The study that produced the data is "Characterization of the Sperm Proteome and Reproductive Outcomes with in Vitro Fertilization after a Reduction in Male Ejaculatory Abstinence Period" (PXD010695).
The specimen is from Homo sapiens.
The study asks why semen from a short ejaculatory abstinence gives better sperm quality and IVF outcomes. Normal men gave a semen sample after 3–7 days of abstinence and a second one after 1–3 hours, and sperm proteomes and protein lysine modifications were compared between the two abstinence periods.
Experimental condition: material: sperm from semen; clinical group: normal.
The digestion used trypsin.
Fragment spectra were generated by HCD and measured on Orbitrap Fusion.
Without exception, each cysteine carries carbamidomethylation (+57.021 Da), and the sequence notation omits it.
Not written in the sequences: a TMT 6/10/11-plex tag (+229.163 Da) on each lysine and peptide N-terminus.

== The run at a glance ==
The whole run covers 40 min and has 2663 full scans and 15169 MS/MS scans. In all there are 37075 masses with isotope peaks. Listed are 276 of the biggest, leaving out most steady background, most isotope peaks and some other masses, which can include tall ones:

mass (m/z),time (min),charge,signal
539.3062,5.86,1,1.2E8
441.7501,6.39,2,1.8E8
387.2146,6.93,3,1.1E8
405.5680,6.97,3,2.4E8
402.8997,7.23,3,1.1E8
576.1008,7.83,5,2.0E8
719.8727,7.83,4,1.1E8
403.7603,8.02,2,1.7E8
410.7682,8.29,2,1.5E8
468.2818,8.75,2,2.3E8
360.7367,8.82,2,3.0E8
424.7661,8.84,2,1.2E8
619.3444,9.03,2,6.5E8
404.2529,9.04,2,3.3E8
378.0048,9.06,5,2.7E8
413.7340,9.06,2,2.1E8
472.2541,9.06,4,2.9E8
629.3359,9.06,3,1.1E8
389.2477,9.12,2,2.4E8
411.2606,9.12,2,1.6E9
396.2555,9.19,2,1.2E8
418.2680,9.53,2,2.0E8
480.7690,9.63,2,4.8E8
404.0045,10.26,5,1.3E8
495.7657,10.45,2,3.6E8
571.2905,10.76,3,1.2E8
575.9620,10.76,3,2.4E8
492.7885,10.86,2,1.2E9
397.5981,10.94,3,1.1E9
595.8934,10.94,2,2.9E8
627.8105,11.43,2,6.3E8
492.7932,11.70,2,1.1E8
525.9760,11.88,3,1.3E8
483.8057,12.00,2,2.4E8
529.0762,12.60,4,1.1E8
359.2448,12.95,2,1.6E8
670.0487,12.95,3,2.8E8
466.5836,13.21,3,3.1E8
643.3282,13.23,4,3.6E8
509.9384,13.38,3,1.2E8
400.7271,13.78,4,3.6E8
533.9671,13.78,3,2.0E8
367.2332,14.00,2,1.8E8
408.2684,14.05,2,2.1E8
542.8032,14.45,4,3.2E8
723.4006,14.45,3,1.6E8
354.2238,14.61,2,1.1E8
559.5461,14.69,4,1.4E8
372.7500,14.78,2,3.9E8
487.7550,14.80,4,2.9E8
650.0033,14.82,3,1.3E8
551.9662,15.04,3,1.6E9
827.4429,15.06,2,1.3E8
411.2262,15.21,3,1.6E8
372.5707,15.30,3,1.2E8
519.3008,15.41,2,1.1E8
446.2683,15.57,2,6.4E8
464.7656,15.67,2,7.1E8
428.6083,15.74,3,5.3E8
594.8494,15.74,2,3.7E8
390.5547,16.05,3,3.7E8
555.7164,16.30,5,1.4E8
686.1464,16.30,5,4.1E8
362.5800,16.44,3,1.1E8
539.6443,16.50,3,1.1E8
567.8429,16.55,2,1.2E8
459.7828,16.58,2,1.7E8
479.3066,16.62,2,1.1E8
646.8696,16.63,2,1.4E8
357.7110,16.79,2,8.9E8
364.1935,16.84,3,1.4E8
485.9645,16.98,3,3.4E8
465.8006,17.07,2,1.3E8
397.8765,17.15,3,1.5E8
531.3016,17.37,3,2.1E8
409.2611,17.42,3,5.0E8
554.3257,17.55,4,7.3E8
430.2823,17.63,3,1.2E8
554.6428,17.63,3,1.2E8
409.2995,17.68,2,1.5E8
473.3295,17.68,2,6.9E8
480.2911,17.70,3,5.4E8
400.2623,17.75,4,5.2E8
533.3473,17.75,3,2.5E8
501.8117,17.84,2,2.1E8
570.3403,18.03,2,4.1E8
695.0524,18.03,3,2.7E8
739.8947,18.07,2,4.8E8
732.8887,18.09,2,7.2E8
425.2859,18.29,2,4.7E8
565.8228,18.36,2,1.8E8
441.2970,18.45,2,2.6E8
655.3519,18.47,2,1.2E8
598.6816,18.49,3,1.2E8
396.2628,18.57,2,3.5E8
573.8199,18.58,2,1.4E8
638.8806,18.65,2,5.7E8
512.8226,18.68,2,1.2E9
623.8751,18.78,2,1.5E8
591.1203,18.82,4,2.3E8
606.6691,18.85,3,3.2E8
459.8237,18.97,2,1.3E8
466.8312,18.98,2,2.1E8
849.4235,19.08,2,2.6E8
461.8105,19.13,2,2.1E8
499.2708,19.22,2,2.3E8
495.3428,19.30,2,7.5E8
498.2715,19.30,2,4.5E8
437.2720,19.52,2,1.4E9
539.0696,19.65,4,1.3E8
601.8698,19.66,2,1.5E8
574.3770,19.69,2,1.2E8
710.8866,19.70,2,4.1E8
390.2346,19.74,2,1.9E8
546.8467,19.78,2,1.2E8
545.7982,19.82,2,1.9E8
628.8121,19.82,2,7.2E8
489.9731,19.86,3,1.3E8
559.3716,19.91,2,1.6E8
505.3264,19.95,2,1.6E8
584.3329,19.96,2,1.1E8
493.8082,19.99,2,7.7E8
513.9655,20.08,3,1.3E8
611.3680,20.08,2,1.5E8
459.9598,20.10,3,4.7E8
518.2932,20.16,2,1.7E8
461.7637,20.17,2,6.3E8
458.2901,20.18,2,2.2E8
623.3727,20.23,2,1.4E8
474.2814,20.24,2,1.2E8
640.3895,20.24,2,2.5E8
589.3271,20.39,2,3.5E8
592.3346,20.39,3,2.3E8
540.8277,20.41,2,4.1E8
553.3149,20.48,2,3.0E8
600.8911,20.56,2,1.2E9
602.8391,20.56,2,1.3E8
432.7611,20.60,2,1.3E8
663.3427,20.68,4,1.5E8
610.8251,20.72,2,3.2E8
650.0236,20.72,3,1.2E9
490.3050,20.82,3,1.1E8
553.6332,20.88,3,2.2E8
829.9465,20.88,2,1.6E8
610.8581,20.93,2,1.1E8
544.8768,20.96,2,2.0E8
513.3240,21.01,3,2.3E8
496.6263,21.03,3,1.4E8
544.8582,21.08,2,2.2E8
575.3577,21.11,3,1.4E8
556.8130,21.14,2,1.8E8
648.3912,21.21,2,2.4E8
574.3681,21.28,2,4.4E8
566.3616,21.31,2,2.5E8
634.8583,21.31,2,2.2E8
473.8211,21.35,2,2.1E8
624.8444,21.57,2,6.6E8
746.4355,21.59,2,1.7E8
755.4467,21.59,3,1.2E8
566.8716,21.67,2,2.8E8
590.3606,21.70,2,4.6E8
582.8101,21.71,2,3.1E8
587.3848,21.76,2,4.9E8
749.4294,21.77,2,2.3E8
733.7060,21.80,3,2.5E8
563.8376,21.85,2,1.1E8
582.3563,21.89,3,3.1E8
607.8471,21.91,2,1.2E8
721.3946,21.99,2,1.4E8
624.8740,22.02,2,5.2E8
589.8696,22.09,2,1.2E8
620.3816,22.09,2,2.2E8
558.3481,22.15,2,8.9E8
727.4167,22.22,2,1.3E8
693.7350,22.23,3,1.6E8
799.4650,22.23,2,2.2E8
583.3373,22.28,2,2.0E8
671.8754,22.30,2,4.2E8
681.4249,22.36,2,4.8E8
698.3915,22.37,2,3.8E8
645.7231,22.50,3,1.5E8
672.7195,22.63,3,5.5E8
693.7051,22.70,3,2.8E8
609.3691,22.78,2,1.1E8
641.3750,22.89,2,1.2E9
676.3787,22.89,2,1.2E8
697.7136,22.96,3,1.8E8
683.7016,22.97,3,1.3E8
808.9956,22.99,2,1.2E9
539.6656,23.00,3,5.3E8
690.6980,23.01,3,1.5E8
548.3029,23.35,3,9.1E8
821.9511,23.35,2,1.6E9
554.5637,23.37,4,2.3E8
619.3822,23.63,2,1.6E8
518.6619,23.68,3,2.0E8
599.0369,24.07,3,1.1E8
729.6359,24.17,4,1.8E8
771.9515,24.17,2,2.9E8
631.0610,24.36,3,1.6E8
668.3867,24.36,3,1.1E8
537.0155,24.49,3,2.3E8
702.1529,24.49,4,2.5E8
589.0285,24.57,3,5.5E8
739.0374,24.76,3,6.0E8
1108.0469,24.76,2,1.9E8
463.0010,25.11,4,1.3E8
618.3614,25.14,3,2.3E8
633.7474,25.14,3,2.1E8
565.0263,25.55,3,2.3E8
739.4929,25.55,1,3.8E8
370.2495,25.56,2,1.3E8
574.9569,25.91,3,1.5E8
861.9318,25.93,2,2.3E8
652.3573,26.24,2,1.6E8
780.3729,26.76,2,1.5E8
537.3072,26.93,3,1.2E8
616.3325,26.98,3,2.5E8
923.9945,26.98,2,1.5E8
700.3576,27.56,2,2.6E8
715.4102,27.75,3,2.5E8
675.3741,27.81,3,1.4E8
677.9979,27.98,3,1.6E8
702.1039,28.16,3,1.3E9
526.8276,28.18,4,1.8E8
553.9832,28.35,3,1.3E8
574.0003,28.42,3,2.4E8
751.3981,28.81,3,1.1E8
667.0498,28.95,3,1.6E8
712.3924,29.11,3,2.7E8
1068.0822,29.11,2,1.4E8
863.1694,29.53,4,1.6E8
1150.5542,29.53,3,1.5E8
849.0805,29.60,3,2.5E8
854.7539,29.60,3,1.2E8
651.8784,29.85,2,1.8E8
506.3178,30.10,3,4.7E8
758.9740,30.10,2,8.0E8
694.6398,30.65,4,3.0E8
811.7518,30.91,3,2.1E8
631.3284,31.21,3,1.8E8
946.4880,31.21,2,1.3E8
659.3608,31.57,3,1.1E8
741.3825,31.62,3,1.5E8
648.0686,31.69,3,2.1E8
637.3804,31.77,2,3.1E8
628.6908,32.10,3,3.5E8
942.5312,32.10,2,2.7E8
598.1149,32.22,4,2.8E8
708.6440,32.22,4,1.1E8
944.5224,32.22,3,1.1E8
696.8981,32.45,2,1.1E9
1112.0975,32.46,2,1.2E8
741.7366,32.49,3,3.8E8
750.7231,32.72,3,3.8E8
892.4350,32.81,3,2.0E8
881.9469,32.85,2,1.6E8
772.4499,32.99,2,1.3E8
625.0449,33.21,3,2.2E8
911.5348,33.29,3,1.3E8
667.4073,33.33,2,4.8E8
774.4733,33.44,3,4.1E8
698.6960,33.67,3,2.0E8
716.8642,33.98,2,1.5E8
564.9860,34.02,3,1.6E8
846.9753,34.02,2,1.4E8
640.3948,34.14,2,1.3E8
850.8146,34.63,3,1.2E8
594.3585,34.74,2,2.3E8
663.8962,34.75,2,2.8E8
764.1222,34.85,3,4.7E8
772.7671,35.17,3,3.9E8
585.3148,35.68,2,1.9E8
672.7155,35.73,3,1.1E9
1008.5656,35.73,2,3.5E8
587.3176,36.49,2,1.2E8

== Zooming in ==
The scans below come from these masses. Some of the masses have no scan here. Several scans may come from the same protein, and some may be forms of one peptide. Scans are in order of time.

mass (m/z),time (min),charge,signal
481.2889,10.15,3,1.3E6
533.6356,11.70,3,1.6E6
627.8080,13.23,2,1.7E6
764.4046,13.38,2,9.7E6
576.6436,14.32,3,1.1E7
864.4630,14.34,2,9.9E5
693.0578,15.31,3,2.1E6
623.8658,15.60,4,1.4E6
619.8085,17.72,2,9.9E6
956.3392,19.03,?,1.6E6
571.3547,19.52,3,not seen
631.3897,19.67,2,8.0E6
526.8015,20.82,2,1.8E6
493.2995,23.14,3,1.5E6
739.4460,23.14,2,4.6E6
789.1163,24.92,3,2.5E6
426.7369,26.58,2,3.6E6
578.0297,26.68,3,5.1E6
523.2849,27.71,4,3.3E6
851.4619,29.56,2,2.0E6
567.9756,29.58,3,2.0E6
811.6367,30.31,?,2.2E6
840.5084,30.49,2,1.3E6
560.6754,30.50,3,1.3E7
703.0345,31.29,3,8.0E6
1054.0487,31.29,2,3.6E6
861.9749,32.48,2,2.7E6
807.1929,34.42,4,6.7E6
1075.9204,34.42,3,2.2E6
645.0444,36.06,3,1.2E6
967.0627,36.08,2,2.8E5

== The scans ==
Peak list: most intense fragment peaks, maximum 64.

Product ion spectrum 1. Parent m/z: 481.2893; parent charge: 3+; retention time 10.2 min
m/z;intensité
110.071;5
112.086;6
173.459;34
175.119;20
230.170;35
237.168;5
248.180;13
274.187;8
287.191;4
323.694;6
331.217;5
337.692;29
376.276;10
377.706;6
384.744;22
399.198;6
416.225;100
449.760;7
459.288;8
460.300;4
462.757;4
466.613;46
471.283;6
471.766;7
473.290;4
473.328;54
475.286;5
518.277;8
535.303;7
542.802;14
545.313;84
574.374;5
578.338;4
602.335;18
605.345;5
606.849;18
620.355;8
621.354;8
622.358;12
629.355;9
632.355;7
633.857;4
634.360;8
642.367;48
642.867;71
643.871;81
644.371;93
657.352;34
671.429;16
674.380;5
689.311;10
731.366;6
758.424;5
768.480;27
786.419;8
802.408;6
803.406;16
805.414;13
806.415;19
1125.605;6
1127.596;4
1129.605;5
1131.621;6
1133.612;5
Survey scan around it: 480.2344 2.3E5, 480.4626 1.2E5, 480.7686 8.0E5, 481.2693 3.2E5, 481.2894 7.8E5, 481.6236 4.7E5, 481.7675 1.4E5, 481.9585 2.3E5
Assignment: GSGSRPPTPK
How sure: 0.99
From: Serine/threonine-protein kinase VRK3 (VRK3, Q8IV63)
Fragment ions: 112.09 -> R-NH3 immonium | 230.17 -> whole tag | 237.17 -> y2++ | 287.19 -> b1 | 337.69 -> b5++ | 376.28 -> y1 | 377.71 -> b6-NH3++ | 384.74 -> y5++ | 473.33 -> y2 | 475.29 -> prec-H2O+++ | 518.28 -> b4 | 574.37 -> y3 | 578.34 -> y9++ | 657.35 -> b5-NH3 | 671.43 -> y4 | 674.38 -> b5 | 768.48 -> y5
Likely also present: TVDGPSR (2+), giving 175.12 -> y1 | 416.23 -> y4 | 545.31 -> b3 | 602.34 -> b4 | 786.42 -> b6

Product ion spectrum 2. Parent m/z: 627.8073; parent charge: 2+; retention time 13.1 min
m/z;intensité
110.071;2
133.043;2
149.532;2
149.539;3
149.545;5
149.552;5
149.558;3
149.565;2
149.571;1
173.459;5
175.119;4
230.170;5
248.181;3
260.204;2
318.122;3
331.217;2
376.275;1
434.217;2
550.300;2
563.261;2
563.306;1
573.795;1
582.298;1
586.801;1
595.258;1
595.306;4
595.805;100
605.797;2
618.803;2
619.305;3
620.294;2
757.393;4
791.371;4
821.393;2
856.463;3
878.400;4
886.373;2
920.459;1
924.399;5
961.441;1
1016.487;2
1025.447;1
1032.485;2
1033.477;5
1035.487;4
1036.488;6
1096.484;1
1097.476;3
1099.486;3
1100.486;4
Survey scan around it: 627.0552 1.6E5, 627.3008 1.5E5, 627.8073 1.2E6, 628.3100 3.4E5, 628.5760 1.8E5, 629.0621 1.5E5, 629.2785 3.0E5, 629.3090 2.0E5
Assignment: M[Oxidation]SVEEVCR
How sure: 0.90
From: Sodium/potassium-transporting ATPase subunit alpha-3 (ATP1A3, P13637)
Fragment ions: 133.04 -> C(cam) immonium | 175.12 -> y1 | 230.17 -> whole tag | 318.12 -> y2-NH3 | 434.22 -> y3 | 563.26 -> y4 | 563.31 -> b3 | 595.81 -> prec-CH4SO++ | 618.80 -> prec-H2O++ | 619.31 -> prec-H2O++ isotope | 757.39 -> b5-CH4SO | 791.37 -> y6 | 821.39 -> b5 | 856.46 -> b6-CH4SO | 878.40 -> y7 | 920.46 -> b6 | 1016.49 -> b7-CH4SO

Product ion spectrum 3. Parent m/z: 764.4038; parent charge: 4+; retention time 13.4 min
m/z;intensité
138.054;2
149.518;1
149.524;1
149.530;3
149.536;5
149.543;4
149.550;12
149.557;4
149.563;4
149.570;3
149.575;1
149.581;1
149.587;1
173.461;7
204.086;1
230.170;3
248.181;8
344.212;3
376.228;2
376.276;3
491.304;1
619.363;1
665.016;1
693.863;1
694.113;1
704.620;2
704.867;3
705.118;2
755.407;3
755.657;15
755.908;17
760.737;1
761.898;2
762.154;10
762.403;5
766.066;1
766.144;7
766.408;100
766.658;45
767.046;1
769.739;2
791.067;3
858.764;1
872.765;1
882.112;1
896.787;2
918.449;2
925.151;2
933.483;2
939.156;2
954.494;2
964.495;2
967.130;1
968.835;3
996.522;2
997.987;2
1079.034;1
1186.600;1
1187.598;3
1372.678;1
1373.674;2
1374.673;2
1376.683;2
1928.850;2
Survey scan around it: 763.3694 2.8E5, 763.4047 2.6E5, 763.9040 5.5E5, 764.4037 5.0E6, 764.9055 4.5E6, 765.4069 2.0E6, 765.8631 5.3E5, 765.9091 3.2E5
Assignment: no reliable match

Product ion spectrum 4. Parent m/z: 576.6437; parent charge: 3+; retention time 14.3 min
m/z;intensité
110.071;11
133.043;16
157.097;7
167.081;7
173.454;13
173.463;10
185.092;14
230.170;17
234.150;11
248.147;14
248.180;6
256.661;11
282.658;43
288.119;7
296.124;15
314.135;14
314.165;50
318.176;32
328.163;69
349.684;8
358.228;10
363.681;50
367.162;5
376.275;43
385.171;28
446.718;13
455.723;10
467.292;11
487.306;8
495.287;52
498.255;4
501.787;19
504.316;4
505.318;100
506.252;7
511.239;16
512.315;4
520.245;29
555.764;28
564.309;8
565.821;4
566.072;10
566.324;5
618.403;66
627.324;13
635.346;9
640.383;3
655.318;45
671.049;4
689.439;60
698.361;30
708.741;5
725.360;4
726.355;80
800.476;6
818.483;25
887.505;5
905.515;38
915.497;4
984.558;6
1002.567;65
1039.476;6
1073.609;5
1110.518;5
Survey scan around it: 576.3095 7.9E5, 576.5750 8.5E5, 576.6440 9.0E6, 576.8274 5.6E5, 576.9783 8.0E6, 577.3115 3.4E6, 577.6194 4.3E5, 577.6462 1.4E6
Assignment: AGHCAPSEAIEK
How sure: 0.99
From: Serine/threonine-protein phosphatase 2A activator (PTPA, Q15257)
Fragment ions: 110.07 -> H immonium | 133.04 -> C(cam) immonium | 157.10 -> PS-CO internal | 167.08 -> PS-H2O internal | 185.09 -> PS internal | 230.17 -> whole tag | 248.15 -> b3++ | 288.12 -> SEA internal | 296.12 -> PSE-H2O internal | 314.14 -> PSE internal | 328.16 -> b4++ | 358.23 -> b2 | 363.68 -> b5++ | 376.28 -> y1 | 385.17 -> APSE internal | 446.72 -> b7-H2O++ | 455.72 -> b7++ | 467.29 -> a3 | 487.31 -> y2-H2O | 495.29 -> b3 | 498.26 -> PSEAI internal | 501.79 -> y7++ | 505.32 -> y2 | 511.24 -> b8-H2O++ | 520.25 -> b8++ | 555.76 -> b9++ | 618.40 -> y3 | 627.32 -> a4 | 655.32 -> b4 | 689.44 -> y4 | 698.36 -> a5 | 726.36 -> b5 | 800.48 -> y5-H2O | 818.48 -> y5 | 887.51 -> y6-H2O | 905.52 -> y6 | 984.56 -> y7-H2O | 1002.57 -> y7 | 1039.48 -> b8 | 1073.61 -> y8 | 1110.52 -> b9

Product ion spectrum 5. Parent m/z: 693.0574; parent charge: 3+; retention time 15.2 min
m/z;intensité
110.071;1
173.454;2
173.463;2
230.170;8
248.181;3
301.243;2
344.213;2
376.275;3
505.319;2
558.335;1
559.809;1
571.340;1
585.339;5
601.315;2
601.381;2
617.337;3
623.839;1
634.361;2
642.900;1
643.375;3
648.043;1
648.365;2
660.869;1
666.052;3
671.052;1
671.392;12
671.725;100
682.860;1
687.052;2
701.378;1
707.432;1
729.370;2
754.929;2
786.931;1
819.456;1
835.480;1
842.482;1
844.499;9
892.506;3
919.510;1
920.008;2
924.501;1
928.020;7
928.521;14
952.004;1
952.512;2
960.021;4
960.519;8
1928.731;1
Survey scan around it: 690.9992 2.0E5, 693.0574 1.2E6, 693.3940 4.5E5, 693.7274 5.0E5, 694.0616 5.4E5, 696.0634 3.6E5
Assignment: NQEQM[Oxidation]KPLEEK
How sure: 0.90
From: 26S proteasome regulatory subunit 4 (PSMC1, P62191)
Fragment ions: 230.17 -> whole tag | 344.21 -> b1 | 376.28 -> y1 | 505.32 -> y2 | 601.32 -> b3 | 601.38 -> y6++ | 617.34 -> b6++ | 634.36 -> y3 | 671.73 -> prec-CH4SO+++ | 687.05 -> prec-H2O+++ | 701.38 -> a4 | 729.37 -> b4 | 786.93 -> b9++ | 844.50 -> y5

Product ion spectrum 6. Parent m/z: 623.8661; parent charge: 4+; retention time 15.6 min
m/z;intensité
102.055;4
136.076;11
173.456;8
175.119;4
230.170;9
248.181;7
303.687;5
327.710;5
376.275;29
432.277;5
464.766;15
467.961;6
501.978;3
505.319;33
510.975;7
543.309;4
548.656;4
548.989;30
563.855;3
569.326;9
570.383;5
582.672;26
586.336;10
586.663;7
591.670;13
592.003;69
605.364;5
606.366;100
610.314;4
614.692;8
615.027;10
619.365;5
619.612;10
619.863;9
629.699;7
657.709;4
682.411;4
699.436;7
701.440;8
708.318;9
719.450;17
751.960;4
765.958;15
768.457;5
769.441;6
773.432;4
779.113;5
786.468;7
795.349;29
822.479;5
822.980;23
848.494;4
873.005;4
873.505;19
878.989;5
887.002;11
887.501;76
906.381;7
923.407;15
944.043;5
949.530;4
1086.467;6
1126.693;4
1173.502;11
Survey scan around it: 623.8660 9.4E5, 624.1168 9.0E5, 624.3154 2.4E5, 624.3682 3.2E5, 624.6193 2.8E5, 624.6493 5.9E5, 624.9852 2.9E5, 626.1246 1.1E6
Assignment: KKQEAEENEITEK
How sure: 0.99
From: Ubiquitin carboxyl-terminal hydrolase 8 (USP8, P40818)
Fragment ions: 102.06 -> E immonium | 230.17 -> whole tag | 303.69 -> y3++ | 376.28 -> y1 | 467.96 -> b6+++ | 505.32 -> y2 | 510.98 -> b7+++ | 548.99 -> b8+++ | 592.00 -> b9+++ | 606.37 -> y3 | 619.37 -> prec-H2O++++ | 619.61 -> prec-NH3++++ | 619.86 -> prec-NH3++++ isotope | 629.70 -> b10+++ | 701.44 -> b6++ | 719.45 -> y4 | 765.96 -> b7++ | 822.98 -> b8++ | 848.49 -> y5 | 878.99 -> b9-NH3++ | 887.50 -> b9++ | 944.04 -> b10++

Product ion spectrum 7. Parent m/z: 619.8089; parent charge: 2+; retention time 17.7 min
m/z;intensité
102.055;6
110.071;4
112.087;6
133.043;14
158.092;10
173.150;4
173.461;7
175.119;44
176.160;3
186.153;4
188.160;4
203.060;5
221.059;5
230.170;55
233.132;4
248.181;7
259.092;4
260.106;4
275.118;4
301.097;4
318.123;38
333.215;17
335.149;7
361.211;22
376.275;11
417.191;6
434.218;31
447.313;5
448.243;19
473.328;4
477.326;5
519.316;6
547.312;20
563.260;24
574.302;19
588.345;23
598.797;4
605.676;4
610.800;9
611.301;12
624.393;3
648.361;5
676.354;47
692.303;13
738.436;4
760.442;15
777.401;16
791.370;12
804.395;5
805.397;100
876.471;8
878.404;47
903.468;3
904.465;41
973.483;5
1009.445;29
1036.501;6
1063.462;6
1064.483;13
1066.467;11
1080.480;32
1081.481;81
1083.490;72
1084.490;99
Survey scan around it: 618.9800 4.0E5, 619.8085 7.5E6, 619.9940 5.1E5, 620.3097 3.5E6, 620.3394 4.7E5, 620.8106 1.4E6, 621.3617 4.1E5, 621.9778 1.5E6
Compared with scan 2, the neutral mass is about 16.00 Da lighter. Recurring here: that scan's y1, y3, y4, y6 and y7. Moved by the same mass: scan 2's b3 to 547.31, b5 to 805.40, b6 to 904.47.
Assignment: MSVEEVCR
How sure: 0.99
From: Sodium/potassium-transporting ATPase subunit alpha-3 (ATP1A3, P13637)
Fragment ions: 102.06 -> E immonium | 112.09 -> R-NH3 immonium | 133.04 -> C(cam) immonium | 158.09 -> y1-NH3 | 175.12 -> y1 | 230.17 -> whole tag | 259.09 -> EE internal | 260.11 -> VC internal | 318.12 -> y2-NH3 | 333.22 -> a1 | 335.15 -> y2 | 361.21 -> b1 | 417.19 -> y3-NH3 | 434.22 -> y3 | 448.24 -> b2 | 519.32 -> a3 | 547.31 -> b3 | 563.26 -> y4 | 610.80 -> prec-H2O++ | 611.30 -> prec-H2O++ isotope | 648.36 -> a4 | 676.35 -> b4 | 692.30 -> y5 | 777.40 -> a5 | 791.37 -> y6 | 805.40 -> b5 | 876.47 -> a6 | 878.40 -> y7 | 904.47 -> b6

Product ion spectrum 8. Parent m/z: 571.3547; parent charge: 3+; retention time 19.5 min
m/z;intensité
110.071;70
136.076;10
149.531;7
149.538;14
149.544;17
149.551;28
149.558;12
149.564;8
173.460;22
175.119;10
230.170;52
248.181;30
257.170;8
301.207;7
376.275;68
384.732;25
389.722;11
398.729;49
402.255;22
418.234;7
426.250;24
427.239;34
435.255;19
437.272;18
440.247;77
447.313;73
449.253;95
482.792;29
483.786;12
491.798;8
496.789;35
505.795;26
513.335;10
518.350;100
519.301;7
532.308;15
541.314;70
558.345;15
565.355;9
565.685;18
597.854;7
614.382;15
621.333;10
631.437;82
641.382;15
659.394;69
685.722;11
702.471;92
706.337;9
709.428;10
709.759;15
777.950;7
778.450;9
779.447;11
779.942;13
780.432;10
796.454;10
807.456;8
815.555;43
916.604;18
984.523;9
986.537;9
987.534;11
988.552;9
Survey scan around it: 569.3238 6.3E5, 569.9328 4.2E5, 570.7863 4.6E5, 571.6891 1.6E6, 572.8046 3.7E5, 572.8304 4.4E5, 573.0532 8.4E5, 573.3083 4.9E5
Assignment: AVTGTHTLALAAK
How sure: 0.98
From: Translation initiation factor eIF2B subunit beta (EIF2B2, P49770)
Fragment ions: 110.07 -> H immonium | 230.17 -> whole tag | 301.21 -> b1 | 376.28 -> y1 | 389.72 -> b6-H2O++ | 398.73 -> b6++ | 440.25 -> b7-H2O++ | 447.31 -> y2 | 449.25 -> b7++ | 496.79 -> b8-H2O++ | 505.80 -> b8++ | 518.35 -> y3 | 532.31 -> b9-H2O++ | 541.31 -> b9++ | 558.35 -> b4 | 565.36 -> prec-H2O+++ | 565.69 -> prec-H2O+++ isotope | 597.85 -> b10++ | 631.44 -> y4 | 641.38 -> b5-H2O | 659.39 -> b5 | 702.47 -> y5 | 796.45 -> b6 | 815.56 -> y6 | 916.60 -> y7

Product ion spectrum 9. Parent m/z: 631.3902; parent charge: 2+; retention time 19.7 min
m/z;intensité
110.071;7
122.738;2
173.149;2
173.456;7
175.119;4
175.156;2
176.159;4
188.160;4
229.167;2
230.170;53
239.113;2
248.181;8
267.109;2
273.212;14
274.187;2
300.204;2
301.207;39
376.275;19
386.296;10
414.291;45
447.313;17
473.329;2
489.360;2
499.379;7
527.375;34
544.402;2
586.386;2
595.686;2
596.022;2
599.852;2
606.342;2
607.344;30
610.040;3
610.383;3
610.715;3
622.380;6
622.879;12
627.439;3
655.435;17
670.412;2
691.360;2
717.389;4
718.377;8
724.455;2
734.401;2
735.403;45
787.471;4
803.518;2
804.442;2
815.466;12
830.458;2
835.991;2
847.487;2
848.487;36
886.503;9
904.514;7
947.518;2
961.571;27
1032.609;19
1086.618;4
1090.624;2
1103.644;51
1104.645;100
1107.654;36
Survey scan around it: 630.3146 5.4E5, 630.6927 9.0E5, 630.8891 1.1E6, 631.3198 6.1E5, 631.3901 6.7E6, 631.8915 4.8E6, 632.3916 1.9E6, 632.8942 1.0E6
Assignment: ALIQCAK
How sure: 0.99
From: Vinculin (VCL, P18206)
Fragment ions: 230.17 -> whole tag | 273.21 -> a1 | 301.21 -> b1 | 376.28 -> y1 | 386.30 -> a2 | 414.29 -> b2 | 447.31 -> y2 | 499.38 -> a3 | 527.38 -> b3 | 607.34 -> y3 | 622.38 -> prec-H2O++ | 622.88 -> prec-NH3++ | 627.44 -> a4 | 655.44 -> b4 | 717.39 -> y4-H2O | 718.38 -> y4-NH3 | 735.40 -> y4 | 787.47 -> a5 | 815.47 -> b5 | 848.49 -> y5 | 886.50 -> b6 | 961.57 -> y6

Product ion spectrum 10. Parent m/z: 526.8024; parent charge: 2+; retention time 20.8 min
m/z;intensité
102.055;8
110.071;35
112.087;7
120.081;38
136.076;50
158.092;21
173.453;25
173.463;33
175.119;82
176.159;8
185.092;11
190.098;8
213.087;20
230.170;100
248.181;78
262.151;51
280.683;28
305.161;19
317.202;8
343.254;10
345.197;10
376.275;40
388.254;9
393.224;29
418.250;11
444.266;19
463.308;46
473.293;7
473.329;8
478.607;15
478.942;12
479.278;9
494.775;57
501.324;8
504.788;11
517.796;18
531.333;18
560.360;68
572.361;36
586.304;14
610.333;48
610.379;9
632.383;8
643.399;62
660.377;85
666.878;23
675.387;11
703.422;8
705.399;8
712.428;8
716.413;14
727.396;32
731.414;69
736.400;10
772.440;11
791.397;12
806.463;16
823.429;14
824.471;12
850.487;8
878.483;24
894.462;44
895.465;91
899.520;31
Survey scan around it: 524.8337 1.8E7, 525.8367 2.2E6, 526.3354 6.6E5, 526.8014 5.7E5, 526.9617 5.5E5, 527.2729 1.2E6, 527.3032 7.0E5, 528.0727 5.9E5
Assignment: STLEAFR
How sure: 0.99
From: Palmitoyltransferase ZDHHC2 (ZDHHC2, Q9UIJ5)
Fragment ions: 102.06 -> E immonium | 112.09 -> R-NH3 immonium | 120.08 -> F immonium | 158.09 -> y1-NH3 | 175.12 -> y1 | 230.17 -> whole tag | 305.16 -> y2-NH3 | 317.20 -> b1 | 393.22 -> y3 | 418.25 -> b2 | 517.80 -> prec-H2O++ | 531.33 -> b3 | 632.38 -> a4 | 660.38 -> b4 | 703.42 -> a5 | 731.41 -> b5 | 736.40 -> y6 | 850.49 -> a6 | 878.48 -> b6

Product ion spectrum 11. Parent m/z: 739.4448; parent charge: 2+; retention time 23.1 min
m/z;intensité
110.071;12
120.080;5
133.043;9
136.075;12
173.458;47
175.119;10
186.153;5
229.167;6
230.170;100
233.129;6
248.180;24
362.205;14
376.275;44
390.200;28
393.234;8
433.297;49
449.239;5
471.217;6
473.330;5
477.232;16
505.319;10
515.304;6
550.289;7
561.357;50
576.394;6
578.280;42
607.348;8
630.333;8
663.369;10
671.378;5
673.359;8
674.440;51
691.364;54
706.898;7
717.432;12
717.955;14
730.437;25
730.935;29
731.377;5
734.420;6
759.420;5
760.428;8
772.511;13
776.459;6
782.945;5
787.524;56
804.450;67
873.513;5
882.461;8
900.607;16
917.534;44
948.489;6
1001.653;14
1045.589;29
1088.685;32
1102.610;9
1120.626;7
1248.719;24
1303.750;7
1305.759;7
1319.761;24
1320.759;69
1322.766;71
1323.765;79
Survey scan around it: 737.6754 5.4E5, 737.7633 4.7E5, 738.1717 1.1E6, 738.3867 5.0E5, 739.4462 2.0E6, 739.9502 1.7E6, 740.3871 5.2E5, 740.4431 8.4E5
Assignment: CSTILLQGK
How sure: 0.99
From: Sodium/potassium-transporting ATPase subunit alpha-3 (ATP1A3, P13637)
Fragment ions: 133.04 -> C(cam) immonium | 230.17 -> whole tag | 362.21 -> a1 | 376.28 -> y1 | 390.20 -> b1 | 433.30 -> y2 | 449.24 -> a2 | 477.23 -> b2 | 550.29 -> a3 | 561.36 -> y3 | 578.28 -> b3 | 663.37 -> a4 | 673.36 -> b4-H2O | 674.44 -> y4 | 691.36 -> b4 | 730.44 -> prec-H2O++ | 730.94 -> prec-NH3++ | 787.52 -> y5 | 804.45 -> b5 | 900.61 -> y6 | 917.53 -> b6 | 1001.65 -> y7 | 1045.59 -> b7 | 1088.69 -> y8 | 1102.61 -> b8

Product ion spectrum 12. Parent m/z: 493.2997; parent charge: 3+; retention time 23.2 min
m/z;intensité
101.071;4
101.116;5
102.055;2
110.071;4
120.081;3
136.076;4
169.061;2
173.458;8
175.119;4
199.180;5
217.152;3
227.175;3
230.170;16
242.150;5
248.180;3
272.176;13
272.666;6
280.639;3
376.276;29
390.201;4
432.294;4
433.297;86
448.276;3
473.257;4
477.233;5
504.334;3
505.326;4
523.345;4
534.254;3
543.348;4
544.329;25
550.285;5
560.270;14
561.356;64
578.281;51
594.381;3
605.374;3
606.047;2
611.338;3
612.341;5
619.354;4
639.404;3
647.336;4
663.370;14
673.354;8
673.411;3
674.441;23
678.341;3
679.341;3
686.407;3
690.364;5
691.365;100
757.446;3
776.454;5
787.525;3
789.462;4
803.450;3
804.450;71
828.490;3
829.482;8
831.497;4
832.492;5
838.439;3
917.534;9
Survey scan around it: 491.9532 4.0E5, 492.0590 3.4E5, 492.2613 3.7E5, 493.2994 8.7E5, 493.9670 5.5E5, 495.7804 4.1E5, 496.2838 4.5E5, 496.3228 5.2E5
The same neutral mass as scan 11, in a different charge state and at about the same time. Recurring here: that scan's b4, b5, b6, y1, y2, y3, y4 and y5.
Assignment: CSTILLQGK
How sure: 0.99
From: Sodium/potassium-transporting ATPase subunit alpha-3 (ATP1A3, P13637)
Fragment ions: 101.07 -> Q immonium | 199.18 -> IL-CO internal | 217.15 -> y2++ | 227.18 -> IL internal | 230.17 -> whole tag | 242.15 -> LQ internal | 272.67 -> y3-NH3++ | 376.28 -> y1 | 390.20 -> b1 | 433.30 -> y2 | 477.23 -> b2 | 543.35 -> y3-H2O | 544.33 -> y3-NH3 | 550.29 -> a3 | 560.27 -> b3-H2O | 561.36 -> y3 | 578.28 -> b3 | 663.37 -> a4 | 673.35 -> b4-H2O | 674.44 -> y4 | 691.37 -> b4 | 776.45 -> a5 | 787.53 -> y5 | 804.45 -> b5 | 917.53 -> b6

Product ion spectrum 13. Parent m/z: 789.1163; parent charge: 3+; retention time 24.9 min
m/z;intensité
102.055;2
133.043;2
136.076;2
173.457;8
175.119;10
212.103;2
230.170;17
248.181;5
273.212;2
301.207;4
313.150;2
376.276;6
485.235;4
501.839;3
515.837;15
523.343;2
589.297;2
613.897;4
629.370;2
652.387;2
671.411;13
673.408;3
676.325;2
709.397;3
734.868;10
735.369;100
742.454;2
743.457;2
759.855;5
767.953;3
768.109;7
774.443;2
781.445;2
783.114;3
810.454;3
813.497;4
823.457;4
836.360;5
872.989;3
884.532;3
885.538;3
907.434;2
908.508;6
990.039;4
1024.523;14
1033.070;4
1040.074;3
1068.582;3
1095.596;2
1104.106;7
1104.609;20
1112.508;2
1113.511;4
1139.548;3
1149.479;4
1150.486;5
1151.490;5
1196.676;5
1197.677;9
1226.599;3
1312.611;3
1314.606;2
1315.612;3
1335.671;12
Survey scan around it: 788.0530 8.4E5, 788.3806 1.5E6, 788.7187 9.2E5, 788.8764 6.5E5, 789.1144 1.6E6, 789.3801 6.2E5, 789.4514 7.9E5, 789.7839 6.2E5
Assignment: ATTGLKPVDSGCVAYVLR
How sure: 0.99
From: Endoplasmic reticulum transmembrane helix translocase (ATP13A1, Q9HD20)
Fragment ions: 133.04 -> C(cam) immonium | 136.08 -> Y immonium | 175.12 -> y1 | 230.17 -> whole tag | 273.21 -> a1 | 301.21 -> b1 | 515.84 -> b6++ | 613.90 -> b8++ | 671.41 -> b9++ | 673.41 -> b5 | 783.11 -> prec-H2O+++ | 823.46 -> b12++ | 872.99 -> b13++ | 908.51 -> b14++ | 990.04 -> b15++ | 1024.52 -> y9 | 1033.07 -> y17++ | 1139.55 -> y10 | 1335.67 -> y12

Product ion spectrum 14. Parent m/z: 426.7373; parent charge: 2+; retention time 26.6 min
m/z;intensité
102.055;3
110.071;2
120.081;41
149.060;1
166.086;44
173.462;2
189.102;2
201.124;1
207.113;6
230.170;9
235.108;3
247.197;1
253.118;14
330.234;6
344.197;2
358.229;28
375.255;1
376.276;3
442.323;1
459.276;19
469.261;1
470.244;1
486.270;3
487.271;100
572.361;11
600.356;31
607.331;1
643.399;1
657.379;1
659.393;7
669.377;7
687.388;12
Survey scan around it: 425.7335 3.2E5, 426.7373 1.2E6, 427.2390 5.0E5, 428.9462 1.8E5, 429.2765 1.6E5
Assignment: no peptide assigned

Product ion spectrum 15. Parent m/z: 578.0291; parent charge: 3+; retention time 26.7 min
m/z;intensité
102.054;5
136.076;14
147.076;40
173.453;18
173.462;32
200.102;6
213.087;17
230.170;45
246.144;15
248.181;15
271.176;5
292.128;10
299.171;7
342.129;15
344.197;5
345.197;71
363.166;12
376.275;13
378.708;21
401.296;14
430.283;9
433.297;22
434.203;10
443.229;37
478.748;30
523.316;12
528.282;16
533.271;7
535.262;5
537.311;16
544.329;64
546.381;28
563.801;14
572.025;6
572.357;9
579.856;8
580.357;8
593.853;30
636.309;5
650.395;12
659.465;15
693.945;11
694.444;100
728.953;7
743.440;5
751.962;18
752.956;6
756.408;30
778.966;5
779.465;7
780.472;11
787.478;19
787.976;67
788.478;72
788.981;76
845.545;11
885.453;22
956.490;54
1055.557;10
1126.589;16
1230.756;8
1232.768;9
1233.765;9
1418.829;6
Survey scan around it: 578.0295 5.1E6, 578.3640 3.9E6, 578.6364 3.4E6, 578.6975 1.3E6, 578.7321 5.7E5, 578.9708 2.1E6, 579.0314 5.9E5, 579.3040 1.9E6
Assignment: N[Deamidated]GKQWLLGK
How sure: 0.99
From: Oxaloacetate tautomerase FAHD2B, mitochondrial (FAHD2B, Q6P2I3) (or a close relative)
Fragment ions: 230.17 -> whole tag | 345.20 -> b1 | 376.28 -> y1 | 433.30 -> y2 | 537.31 -> b5++ | 546.38 -> y3 | 572.03 -> prec-H2O+++ | 572.36 -> prec-NH3+++ | 593.85 -> b6++ | 650.40 -> b7++ | 659.47 -> y4 | 694.44 -> y8++ | 845.55 -> y5

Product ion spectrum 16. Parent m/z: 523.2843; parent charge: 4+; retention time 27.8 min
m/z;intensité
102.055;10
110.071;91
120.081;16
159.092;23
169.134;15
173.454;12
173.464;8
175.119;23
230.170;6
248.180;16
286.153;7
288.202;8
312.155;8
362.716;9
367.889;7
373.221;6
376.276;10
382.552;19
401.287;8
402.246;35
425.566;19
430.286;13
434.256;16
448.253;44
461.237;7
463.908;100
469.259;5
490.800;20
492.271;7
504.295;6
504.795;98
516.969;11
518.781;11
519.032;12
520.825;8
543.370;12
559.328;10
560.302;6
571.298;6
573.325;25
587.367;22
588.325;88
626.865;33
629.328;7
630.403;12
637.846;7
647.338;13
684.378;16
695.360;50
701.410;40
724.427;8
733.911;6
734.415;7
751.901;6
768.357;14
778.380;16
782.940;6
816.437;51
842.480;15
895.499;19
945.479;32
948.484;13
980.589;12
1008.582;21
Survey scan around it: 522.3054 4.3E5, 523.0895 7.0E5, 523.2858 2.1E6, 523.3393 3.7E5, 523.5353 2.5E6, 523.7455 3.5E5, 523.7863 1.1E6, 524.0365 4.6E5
Assignment: RFNTFIHEDIWNIR
How sure: 0.99
From: Ribonuclease 4 (RNASE4, P34096)
Fragment ions: 102.06 -> E immonium | 110.07 -> H immonium | 120.08 -> F immonium | 159.09 -> W immonium | 175.12 -> y1 | 230.17 -> whole tag | 286.15 -> y4-NH3++ | 288.20 -> y2 | 382.55 -> b7+++ | 402.25 -> y3 | 425.57 -> b8+++ | 448.25 -> b5++ | 463.91 -> b9+++ | 504.80 -> b6++ | 518.78 -> prec-H2O++++ | 519.03 -> prec-NH3++++ | 571.30 -> y4-NH3 | 573.33 -> b7++ | 588.33 -> y4 | 629.33 -> b8-NH3++ | 637.85 -> b8++ | 684.38 -> y5-NH3 | 695.36 -> b9++ | 701.41 -> y5 | 751.90 -> b10++ | 816.44 -> y6 | 895.50 -> b5 | 945.48 -> y7 | 980.59 -> a6 | 1008.58 -> b6

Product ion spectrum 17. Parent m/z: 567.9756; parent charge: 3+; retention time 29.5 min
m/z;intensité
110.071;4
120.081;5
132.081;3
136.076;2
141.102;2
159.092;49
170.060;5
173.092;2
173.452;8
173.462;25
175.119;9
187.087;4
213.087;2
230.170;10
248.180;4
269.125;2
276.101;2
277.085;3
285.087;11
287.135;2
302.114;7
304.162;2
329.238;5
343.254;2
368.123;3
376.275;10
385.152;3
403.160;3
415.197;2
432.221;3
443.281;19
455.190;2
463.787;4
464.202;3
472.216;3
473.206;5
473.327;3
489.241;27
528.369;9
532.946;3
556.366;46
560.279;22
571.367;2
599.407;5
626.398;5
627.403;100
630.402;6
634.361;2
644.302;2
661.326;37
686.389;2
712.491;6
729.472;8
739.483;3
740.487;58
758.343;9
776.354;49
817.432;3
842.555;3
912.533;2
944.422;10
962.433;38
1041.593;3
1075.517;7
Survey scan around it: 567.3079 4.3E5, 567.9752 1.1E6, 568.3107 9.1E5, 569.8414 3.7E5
Assignment: VNLAIWDTAGQER
How sure: 0.99
From: Ras-related protein Rab-21 (RAB21, Q9UL25)
Fragment ions: 159.09 -> W immonium | 173.09 -> TA internal | 175.12 -> y1 | 230.17 -> whole tag | 287.14 -> y2-NH3 | 302.11 -> WD internal | 304.16 -> y2 | 329.24 -> b1 | 385.15 -> WDT-H2O internal | 403.16 -> WDT internal | 415.20 -> y3-NH3 | 432.22 -> y3 | 443.28 -> b2 | 472.22 -> y4-NH3 | 473.21 -> y8-NH3++ | 489.24 -> y4 | 528.37 -> a3 | 556.37 -> b3 | 560.28 -> y5 | 599.41 -> a4 | 627.40 -> b4 | 644.30 -> y6-NH3 | 661.33 -> y6 | 712.49 -> a5 | 740.49 -> b5 | 758.34 -> y7-H2O | 776.35 -> y7 | 944.42 -> y8-H2O | 962.43 -> y8 | 1041.59 -> b7 | 1075.52 -> y9

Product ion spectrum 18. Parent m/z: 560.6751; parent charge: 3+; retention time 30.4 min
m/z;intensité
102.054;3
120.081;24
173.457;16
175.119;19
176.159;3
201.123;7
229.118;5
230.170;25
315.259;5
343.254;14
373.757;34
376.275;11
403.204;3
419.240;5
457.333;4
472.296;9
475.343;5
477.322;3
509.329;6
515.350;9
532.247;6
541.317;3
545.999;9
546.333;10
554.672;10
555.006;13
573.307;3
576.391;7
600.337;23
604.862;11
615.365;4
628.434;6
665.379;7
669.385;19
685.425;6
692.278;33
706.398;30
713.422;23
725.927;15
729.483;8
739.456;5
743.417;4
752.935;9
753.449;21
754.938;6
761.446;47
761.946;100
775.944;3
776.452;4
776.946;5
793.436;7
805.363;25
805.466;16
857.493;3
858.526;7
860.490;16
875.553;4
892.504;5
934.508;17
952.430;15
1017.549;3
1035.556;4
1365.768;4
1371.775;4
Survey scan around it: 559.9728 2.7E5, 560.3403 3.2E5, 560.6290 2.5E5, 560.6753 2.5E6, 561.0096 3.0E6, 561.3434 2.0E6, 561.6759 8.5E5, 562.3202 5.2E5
Assignment: IESFVETLKR
How sure: 0.99
From: Translation initiation factor eIF2B subunit beta (EIF2B2, P49770)
Fragment ions: 102.05 -> E immonium | 120.08 -> F immonium | 175.12 -> y1 | 230.17 -> whole tag | 315.26 -> a1 | 343.25 -> b1 | 373.76 -> y4++ | 472.30 -> b2 | 515.35 -> y2-NH3 | 541.32 -> b3-H2O | 554.67 -> prec-H2O+++ | 555.01 -> prec-H2O+++ isotope | 604.86 -> y8++ | 628.43 -> y3-NH3 | 669.39 -> y9++ | 706.40 -> b4 | 729.48 -> y4-NH3 | 753.45 -> b9++ | 805.47 -> b5 | 858.53 -> y5-NH3 | 875.55 -> y5 | 934.51 -> b6 | 1017.55 -> b7-H2O | 1035.56 -> b7

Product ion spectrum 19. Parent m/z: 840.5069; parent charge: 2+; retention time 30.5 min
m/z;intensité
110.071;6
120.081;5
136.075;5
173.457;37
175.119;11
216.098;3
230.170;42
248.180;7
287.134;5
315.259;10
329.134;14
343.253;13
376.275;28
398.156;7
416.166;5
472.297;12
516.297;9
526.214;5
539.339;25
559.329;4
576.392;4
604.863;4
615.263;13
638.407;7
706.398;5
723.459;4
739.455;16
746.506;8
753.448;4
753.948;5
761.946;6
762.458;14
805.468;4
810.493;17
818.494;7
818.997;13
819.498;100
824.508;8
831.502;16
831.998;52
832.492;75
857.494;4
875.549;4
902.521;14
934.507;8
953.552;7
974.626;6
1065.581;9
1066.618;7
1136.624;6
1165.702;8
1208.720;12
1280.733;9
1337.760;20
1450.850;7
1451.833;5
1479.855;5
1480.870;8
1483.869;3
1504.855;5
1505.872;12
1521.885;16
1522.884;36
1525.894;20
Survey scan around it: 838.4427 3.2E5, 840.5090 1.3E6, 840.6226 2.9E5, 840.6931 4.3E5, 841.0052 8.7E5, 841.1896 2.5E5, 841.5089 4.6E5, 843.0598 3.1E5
The same neutral mass as scan 18, in a different charge state and at about the same time. Recurring here: scan 18's b2, b4, b5, b6, b9++, y1, y5 and y8++.
Assignment: IESFVETLKR
How sure: 0.99
From: Translation initiation factor eIF2B subunit beta (EIF2B2, P49770)
Fragment ions: 120.08 -> F immonium | 175.12 -> y1 | 230.17 -> whole tag | 315.26 -> a1 | 343.25 -> b1 | 472.30 -> b2 | 559.33 -> b3 | 604.86 -> y8++ | 706.40 -> b4 | 746.51 -> y4 | 753.45 -> b9++ | 753.95 -> b9++ isotope | 805.47 -> b5 | 831.50 -> prec-H2O++ | 832.00 -> prec-NH3++ | 832.49 -> prec-NH3++ isotope | 875.55 -> y5 | 934.51 -> b6 | 974.63 -> y6 | 1208.72 -> y8 | 1337.76 -> y9

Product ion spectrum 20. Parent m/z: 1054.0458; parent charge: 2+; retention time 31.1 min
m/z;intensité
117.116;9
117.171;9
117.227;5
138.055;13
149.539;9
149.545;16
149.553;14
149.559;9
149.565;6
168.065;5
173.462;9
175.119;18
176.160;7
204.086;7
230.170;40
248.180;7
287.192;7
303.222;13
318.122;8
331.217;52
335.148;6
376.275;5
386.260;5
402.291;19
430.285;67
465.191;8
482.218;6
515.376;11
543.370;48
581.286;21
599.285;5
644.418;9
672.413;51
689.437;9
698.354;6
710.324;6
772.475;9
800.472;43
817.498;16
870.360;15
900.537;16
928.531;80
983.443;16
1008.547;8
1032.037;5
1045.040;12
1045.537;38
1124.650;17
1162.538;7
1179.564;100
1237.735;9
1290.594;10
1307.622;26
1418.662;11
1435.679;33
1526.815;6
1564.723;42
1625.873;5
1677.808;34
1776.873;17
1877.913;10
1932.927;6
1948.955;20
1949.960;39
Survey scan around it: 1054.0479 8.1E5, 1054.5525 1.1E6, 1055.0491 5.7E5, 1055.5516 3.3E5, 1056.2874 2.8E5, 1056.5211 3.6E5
Assignment: TVIEQQPVLCEVFCR
How sure: 0.99
From: Glutathione hydrolase 1 proenzyme (GGT1, P19440) (or a close relative)
Fragment ions: 175.12 -> y1 | 230.17 -> whole tag | 303.22 -> a1 | 318.12 -> y2-NH3 | 331.22 -> b1 | 335.15 -> y2 | 402.29 -> a2 | 430.29 -> b2 | 465.19 -> y3-NH3 | 482.22 -> y3 | 515.38 -> a3 | 543.37 -> b3 | 581.29 -> y4 | 599.29 -> PVLCE internal | 644.42 -> a4 | 672.41 -> b4 | 698.35 -> PVLCEV internal | 710.32 -> y5 | 772.48 -> a5 | 800.47 -> b5 | 870.36 -> y6 | 900.54 -> a6 | 928.53 -> b6 | 983.44 -> y7 | 1008.55 -> b7-NH3 | 1045.04 -> prec-H2O++ | 1045.54 -> prec-NH3++ | 1124.65 -> b8 | 1162.54 -> y9-NH3 | 1179.56 -> y9 | 1237.74 -> b9 | 1290.59 -> y10-NH3 | 1307.62 -> y10 | 1418.66 -> y11-NH3 | 1435.68 -> y11 | 1526.82 -> b11 | 1564.72 -> y12 | 1625.87 -> b12 | 1677.81 -> y13 | 1776.87 -> y14

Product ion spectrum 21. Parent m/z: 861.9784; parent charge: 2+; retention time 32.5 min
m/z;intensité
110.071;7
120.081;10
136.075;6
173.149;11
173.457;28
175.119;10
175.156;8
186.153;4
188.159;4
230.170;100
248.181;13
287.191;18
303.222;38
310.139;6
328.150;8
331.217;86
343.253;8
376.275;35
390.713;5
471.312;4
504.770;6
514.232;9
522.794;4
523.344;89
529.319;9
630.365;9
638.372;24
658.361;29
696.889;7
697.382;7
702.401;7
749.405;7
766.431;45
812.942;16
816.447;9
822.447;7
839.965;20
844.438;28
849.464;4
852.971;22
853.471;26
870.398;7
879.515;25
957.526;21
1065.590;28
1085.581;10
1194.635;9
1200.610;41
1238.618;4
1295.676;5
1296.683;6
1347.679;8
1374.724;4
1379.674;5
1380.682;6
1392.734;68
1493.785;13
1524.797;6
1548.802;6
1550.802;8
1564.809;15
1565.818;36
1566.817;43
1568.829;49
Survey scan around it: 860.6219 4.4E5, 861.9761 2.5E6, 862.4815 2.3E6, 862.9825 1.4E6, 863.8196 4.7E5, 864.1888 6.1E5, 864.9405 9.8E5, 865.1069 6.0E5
Assignment: TPTEWIQDFK
How sure: 0.99
From: Acyl-coenzyme A thioesterase THEM4 (THEM4, Q5T1C6)
Fragment ions: 120.08 -> F immonium | 230.17 -> whole tag | 303.22 -> a1 | 310.14 -> PTE-H2O internal | 328.15 -> PTE internal | 331.22 -> b1 | 376.28 -> y1 | 514.23 -> PTEW internal | 523.34 -> y2 | 529.32 -> b3 | 630.37 -> a4 | 638.37 -> y3 | 658.36 -> b4 | 749.41 -> y4-NH3 | 766.43 -> y4 | 816.45 -> a5 | 844.44 -> b5 | 852.97 -> prec-H2O++ | 853.47 -> prec-NH3++ | 879.52 -> y5 | 957.53 -> b6 | 1065.59 -> y6 | 1085.58 -> b7 | 1194.64 -> y7 | 1200.61 -> b8 | 1295.68 -> y8 | 1296.68 -> y8 isotope | 1347.68 -> b9 | 1374.72 -> y9-H2O | 1392.73 -> y9

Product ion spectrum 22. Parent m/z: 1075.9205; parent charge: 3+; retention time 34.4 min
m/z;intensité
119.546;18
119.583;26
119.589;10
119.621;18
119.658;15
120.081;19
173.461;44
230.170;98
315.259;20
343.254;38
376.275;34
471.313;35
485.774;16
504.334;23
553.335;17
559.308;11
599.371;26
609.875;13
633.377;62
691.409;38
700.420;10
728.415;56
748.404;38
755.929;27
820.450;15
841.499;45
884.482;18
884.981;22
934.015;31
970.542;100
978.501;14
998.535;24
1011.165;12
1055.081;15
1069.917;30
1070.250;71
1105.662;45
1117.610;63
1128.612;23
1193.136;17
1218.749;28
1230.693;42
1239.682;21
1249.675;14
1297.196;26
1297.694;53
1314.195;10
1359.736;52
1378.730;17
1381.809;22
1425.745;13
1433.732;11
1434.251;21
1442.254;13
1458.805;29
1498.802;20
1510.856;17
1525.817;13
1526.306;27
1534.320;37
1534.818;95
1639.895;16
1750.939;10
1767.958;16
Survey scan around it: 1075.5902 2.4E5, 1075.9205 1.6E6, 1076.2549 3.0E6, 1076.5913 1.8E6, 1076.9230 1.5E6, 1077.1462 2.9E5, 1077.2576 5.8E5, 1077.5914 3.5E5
Assignment: LQQELEFLEVQEEYIKDEQK
How sure: 0.99
From: 26S proteasome regulatory subunit 6B (PSMC4, P43686)
Fragment ions: 120.08 -> F immonium | 230.17 -> whole tag | 315.26 -> a1 | 343.25 -> b1 | 376.28 -> y1 | 471.31 -> b2 | 504.33 -> y2 | 553.34 -> y5++ | 599.37 -> b3 | 609.88 -> y6++ | 633.38 -> y3 | 691.41 -> y7++ | 700.42 -> a4 | 728.42 -> b4 | 748.40 -> y4 | 755.93 -> y8++ | 820.45 -> y9++ | 841.50 -> b5 | 884.48 -> y10++ | 884.98 -> y10++ isotope | 934.02 -> y11++ | 970.54 -> b6 | 998.54 -> y12++ | 1055.08 -> y13++ | 1069.92 -> prec-H2O+++ | 1070.25 -> prec-NH3+++ | 1105.66 -> y5 | 1117.61 -> b7 | 1128.61 -> y14++ | 1193.14 -> y15++ | 1218.75 -> y6 | 1230.69 -> b8 | 1239.68 -> b16++ | 1249.68 -> y16++ | 1297.20 -> b17++ | 1297.69 -> b17++ isotope | 1314.20 -> y17++ | 1359.74 -> b9 | 1381.81 -> y7 | 1425.75 -> b19++ | 1433.73 -> y19-NH3++ | 1442.25 -> y19++ | 1458.81 -> b10 | 1510.86 -> y8 | 1639.90 -> y9 | 1750.94 -> y10-NH3 | 1767.96 -> y10

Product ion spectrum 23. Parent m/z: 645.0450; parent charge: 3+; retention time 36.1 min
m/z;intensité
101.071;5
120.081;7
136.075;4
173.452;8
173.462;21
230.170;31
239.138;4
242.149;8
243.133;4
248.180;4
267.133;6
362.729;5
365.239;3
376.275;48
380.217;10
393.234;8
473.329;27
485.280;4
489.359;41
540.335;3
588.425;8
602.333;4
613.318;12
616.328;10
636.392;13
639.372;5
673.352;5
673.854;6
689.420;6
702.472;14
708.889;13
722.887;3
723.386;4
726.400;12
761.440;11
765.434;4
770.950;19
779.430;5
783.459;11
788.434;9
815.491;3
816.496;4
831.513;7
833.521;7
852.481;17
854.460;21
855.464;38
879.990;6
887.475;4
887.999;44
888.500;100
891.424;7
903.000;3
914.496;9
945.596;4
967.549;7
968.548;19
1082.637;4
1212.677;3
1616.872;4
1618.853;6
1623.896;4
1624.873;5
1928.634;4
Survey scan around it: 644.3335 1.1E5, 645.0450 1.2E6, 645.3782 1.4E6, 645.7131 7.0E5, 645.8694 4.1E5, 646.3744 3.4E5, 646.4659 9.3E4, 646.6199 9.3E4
Assignment: YYGLQILENVIK with a sodium ion in place of a proton (+21.982 Da) (unlocalised)
How sure: 0.90
From: Exportin-1 (XPO1, O14980)
Fragment ions: 101.07 -> Q immonium | 136.08 -> Y immonium | 230.17 -> whole tag | 365.24 -> a1 | 376.28 -> y1 | 393.23 -> b1 | 489.36 -> y2 | 540.34 -> y7++ | 588.43 -> y3 | 613.32 -> b3 | 639.37 -> prec-NH3+++ | 689.42 -> y10++ | 702.47 -> y4 | 726.40 -> b4 | 770.95 -> y11++ | 854.46 -> b5 | 967.55 -> b6

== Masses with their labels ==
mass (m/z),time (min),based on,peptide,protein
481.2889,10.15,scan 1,GSGSRPPTPK,VRK3
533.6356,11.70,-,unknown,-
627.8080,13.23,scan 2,M[Oxidation]SVEEVCR,ATP1A3
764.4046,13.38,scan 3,unknown,-
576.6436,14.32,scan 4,AGHCAPSEAIEK,PTPA
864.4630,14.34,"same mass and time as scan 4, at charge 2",AGHCAPSEAIEK,PTPA
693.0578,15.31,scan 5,NQEQM[Oxidation]KPLEEK,PSMC1
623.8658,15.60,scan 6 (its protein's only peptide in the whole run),KKQEAEENEITEK,USP8 (rests on one peptide)
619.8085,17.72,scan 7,MSVEEVCR,ATP1A3
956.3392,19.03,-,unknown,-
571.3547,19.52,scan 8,AVTGTHTLALAAK,EIF2B2
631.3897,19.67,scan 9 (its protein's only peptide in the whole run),ALIQCAK,VCL (rests on one peptide)
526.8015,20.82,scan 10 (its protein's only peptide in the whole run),STLEAFR,ZDHHC2 (rests on one peptide)
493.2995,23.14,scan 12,CSTILLQGK,ATP1A3
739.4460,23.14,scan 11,CSTILLQGK,ATP1A3
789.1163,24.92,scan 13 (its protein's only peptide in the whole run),ATTGLKPVDSGCVAYVLR,ATP13A1 (rests on one peptide)
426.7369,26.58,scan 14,unknown,-
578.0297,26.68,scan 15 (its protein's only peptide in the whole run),N[Deamidated]GKQWLLGK,FAHD2B (or a close relative) (rests on one peptide)
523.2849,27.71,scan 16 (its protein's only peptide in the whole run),RFNTFIHEDIWNIR,RNASE4 (rests on one peptide)
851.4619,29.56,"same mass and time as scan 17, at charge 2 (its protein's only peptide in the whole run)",VNLAIWDTAGQER,RAB21 (rests on one peptide)
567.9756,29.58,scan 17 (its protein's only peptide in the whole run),VNLAIWDTAGQER,RAB21 (rests on one peptide)
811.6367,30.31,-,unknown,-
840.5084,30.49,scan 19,IESFVETLKR,EIF2B2
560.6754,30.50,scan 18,IESFVETLKR,EIF2B2
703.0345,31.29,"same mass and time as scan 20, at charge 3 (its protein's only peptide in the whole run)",TVIEQQPVLCEVFCR,GGT1 (or a close relative) (rests on one peptide)
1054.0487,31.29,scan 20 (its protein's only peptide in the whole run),TVIEQQPVLCEVFCR,GGT1 (or a close relative) (rests on one peptide)
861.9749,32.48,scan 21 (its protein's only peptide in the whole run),TPTEWIQDFK,THEM4 (rests on one peptide)
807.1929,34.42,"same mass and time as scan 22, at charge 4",LQQELEFLEVQEEYIKDEQK,PSMC4
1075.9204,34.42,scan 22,LQQELEFLEVQEEYIKDEQK,PSMC4
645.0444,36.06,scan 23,"YYGLQILENVIK plus a sodium ion in place of a proton (+21.982 Da), site not determined",XPO1
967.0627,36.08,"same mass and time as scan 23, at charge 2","YYGLQILENVIK and a sodium ion in place of a proton (+21.982 Da), position not fixed by the fragments",XPO1

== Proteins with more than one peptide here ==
- Scans 2, 7, 11 and 12: 2 peptides of Sodium/potassium-transporting ATPase subunit alpha-3 (ATP1A3, P13637). These scans cover residues 36-43 and 508-516 of its 1013 residues.
- Scans 8, 18 and 19: 2 peptides of Translation initiation factor eIF2B subunit beta (EIF2B2, P49770). These scans cover residues 15-24 and 247-259 of its 351 residues.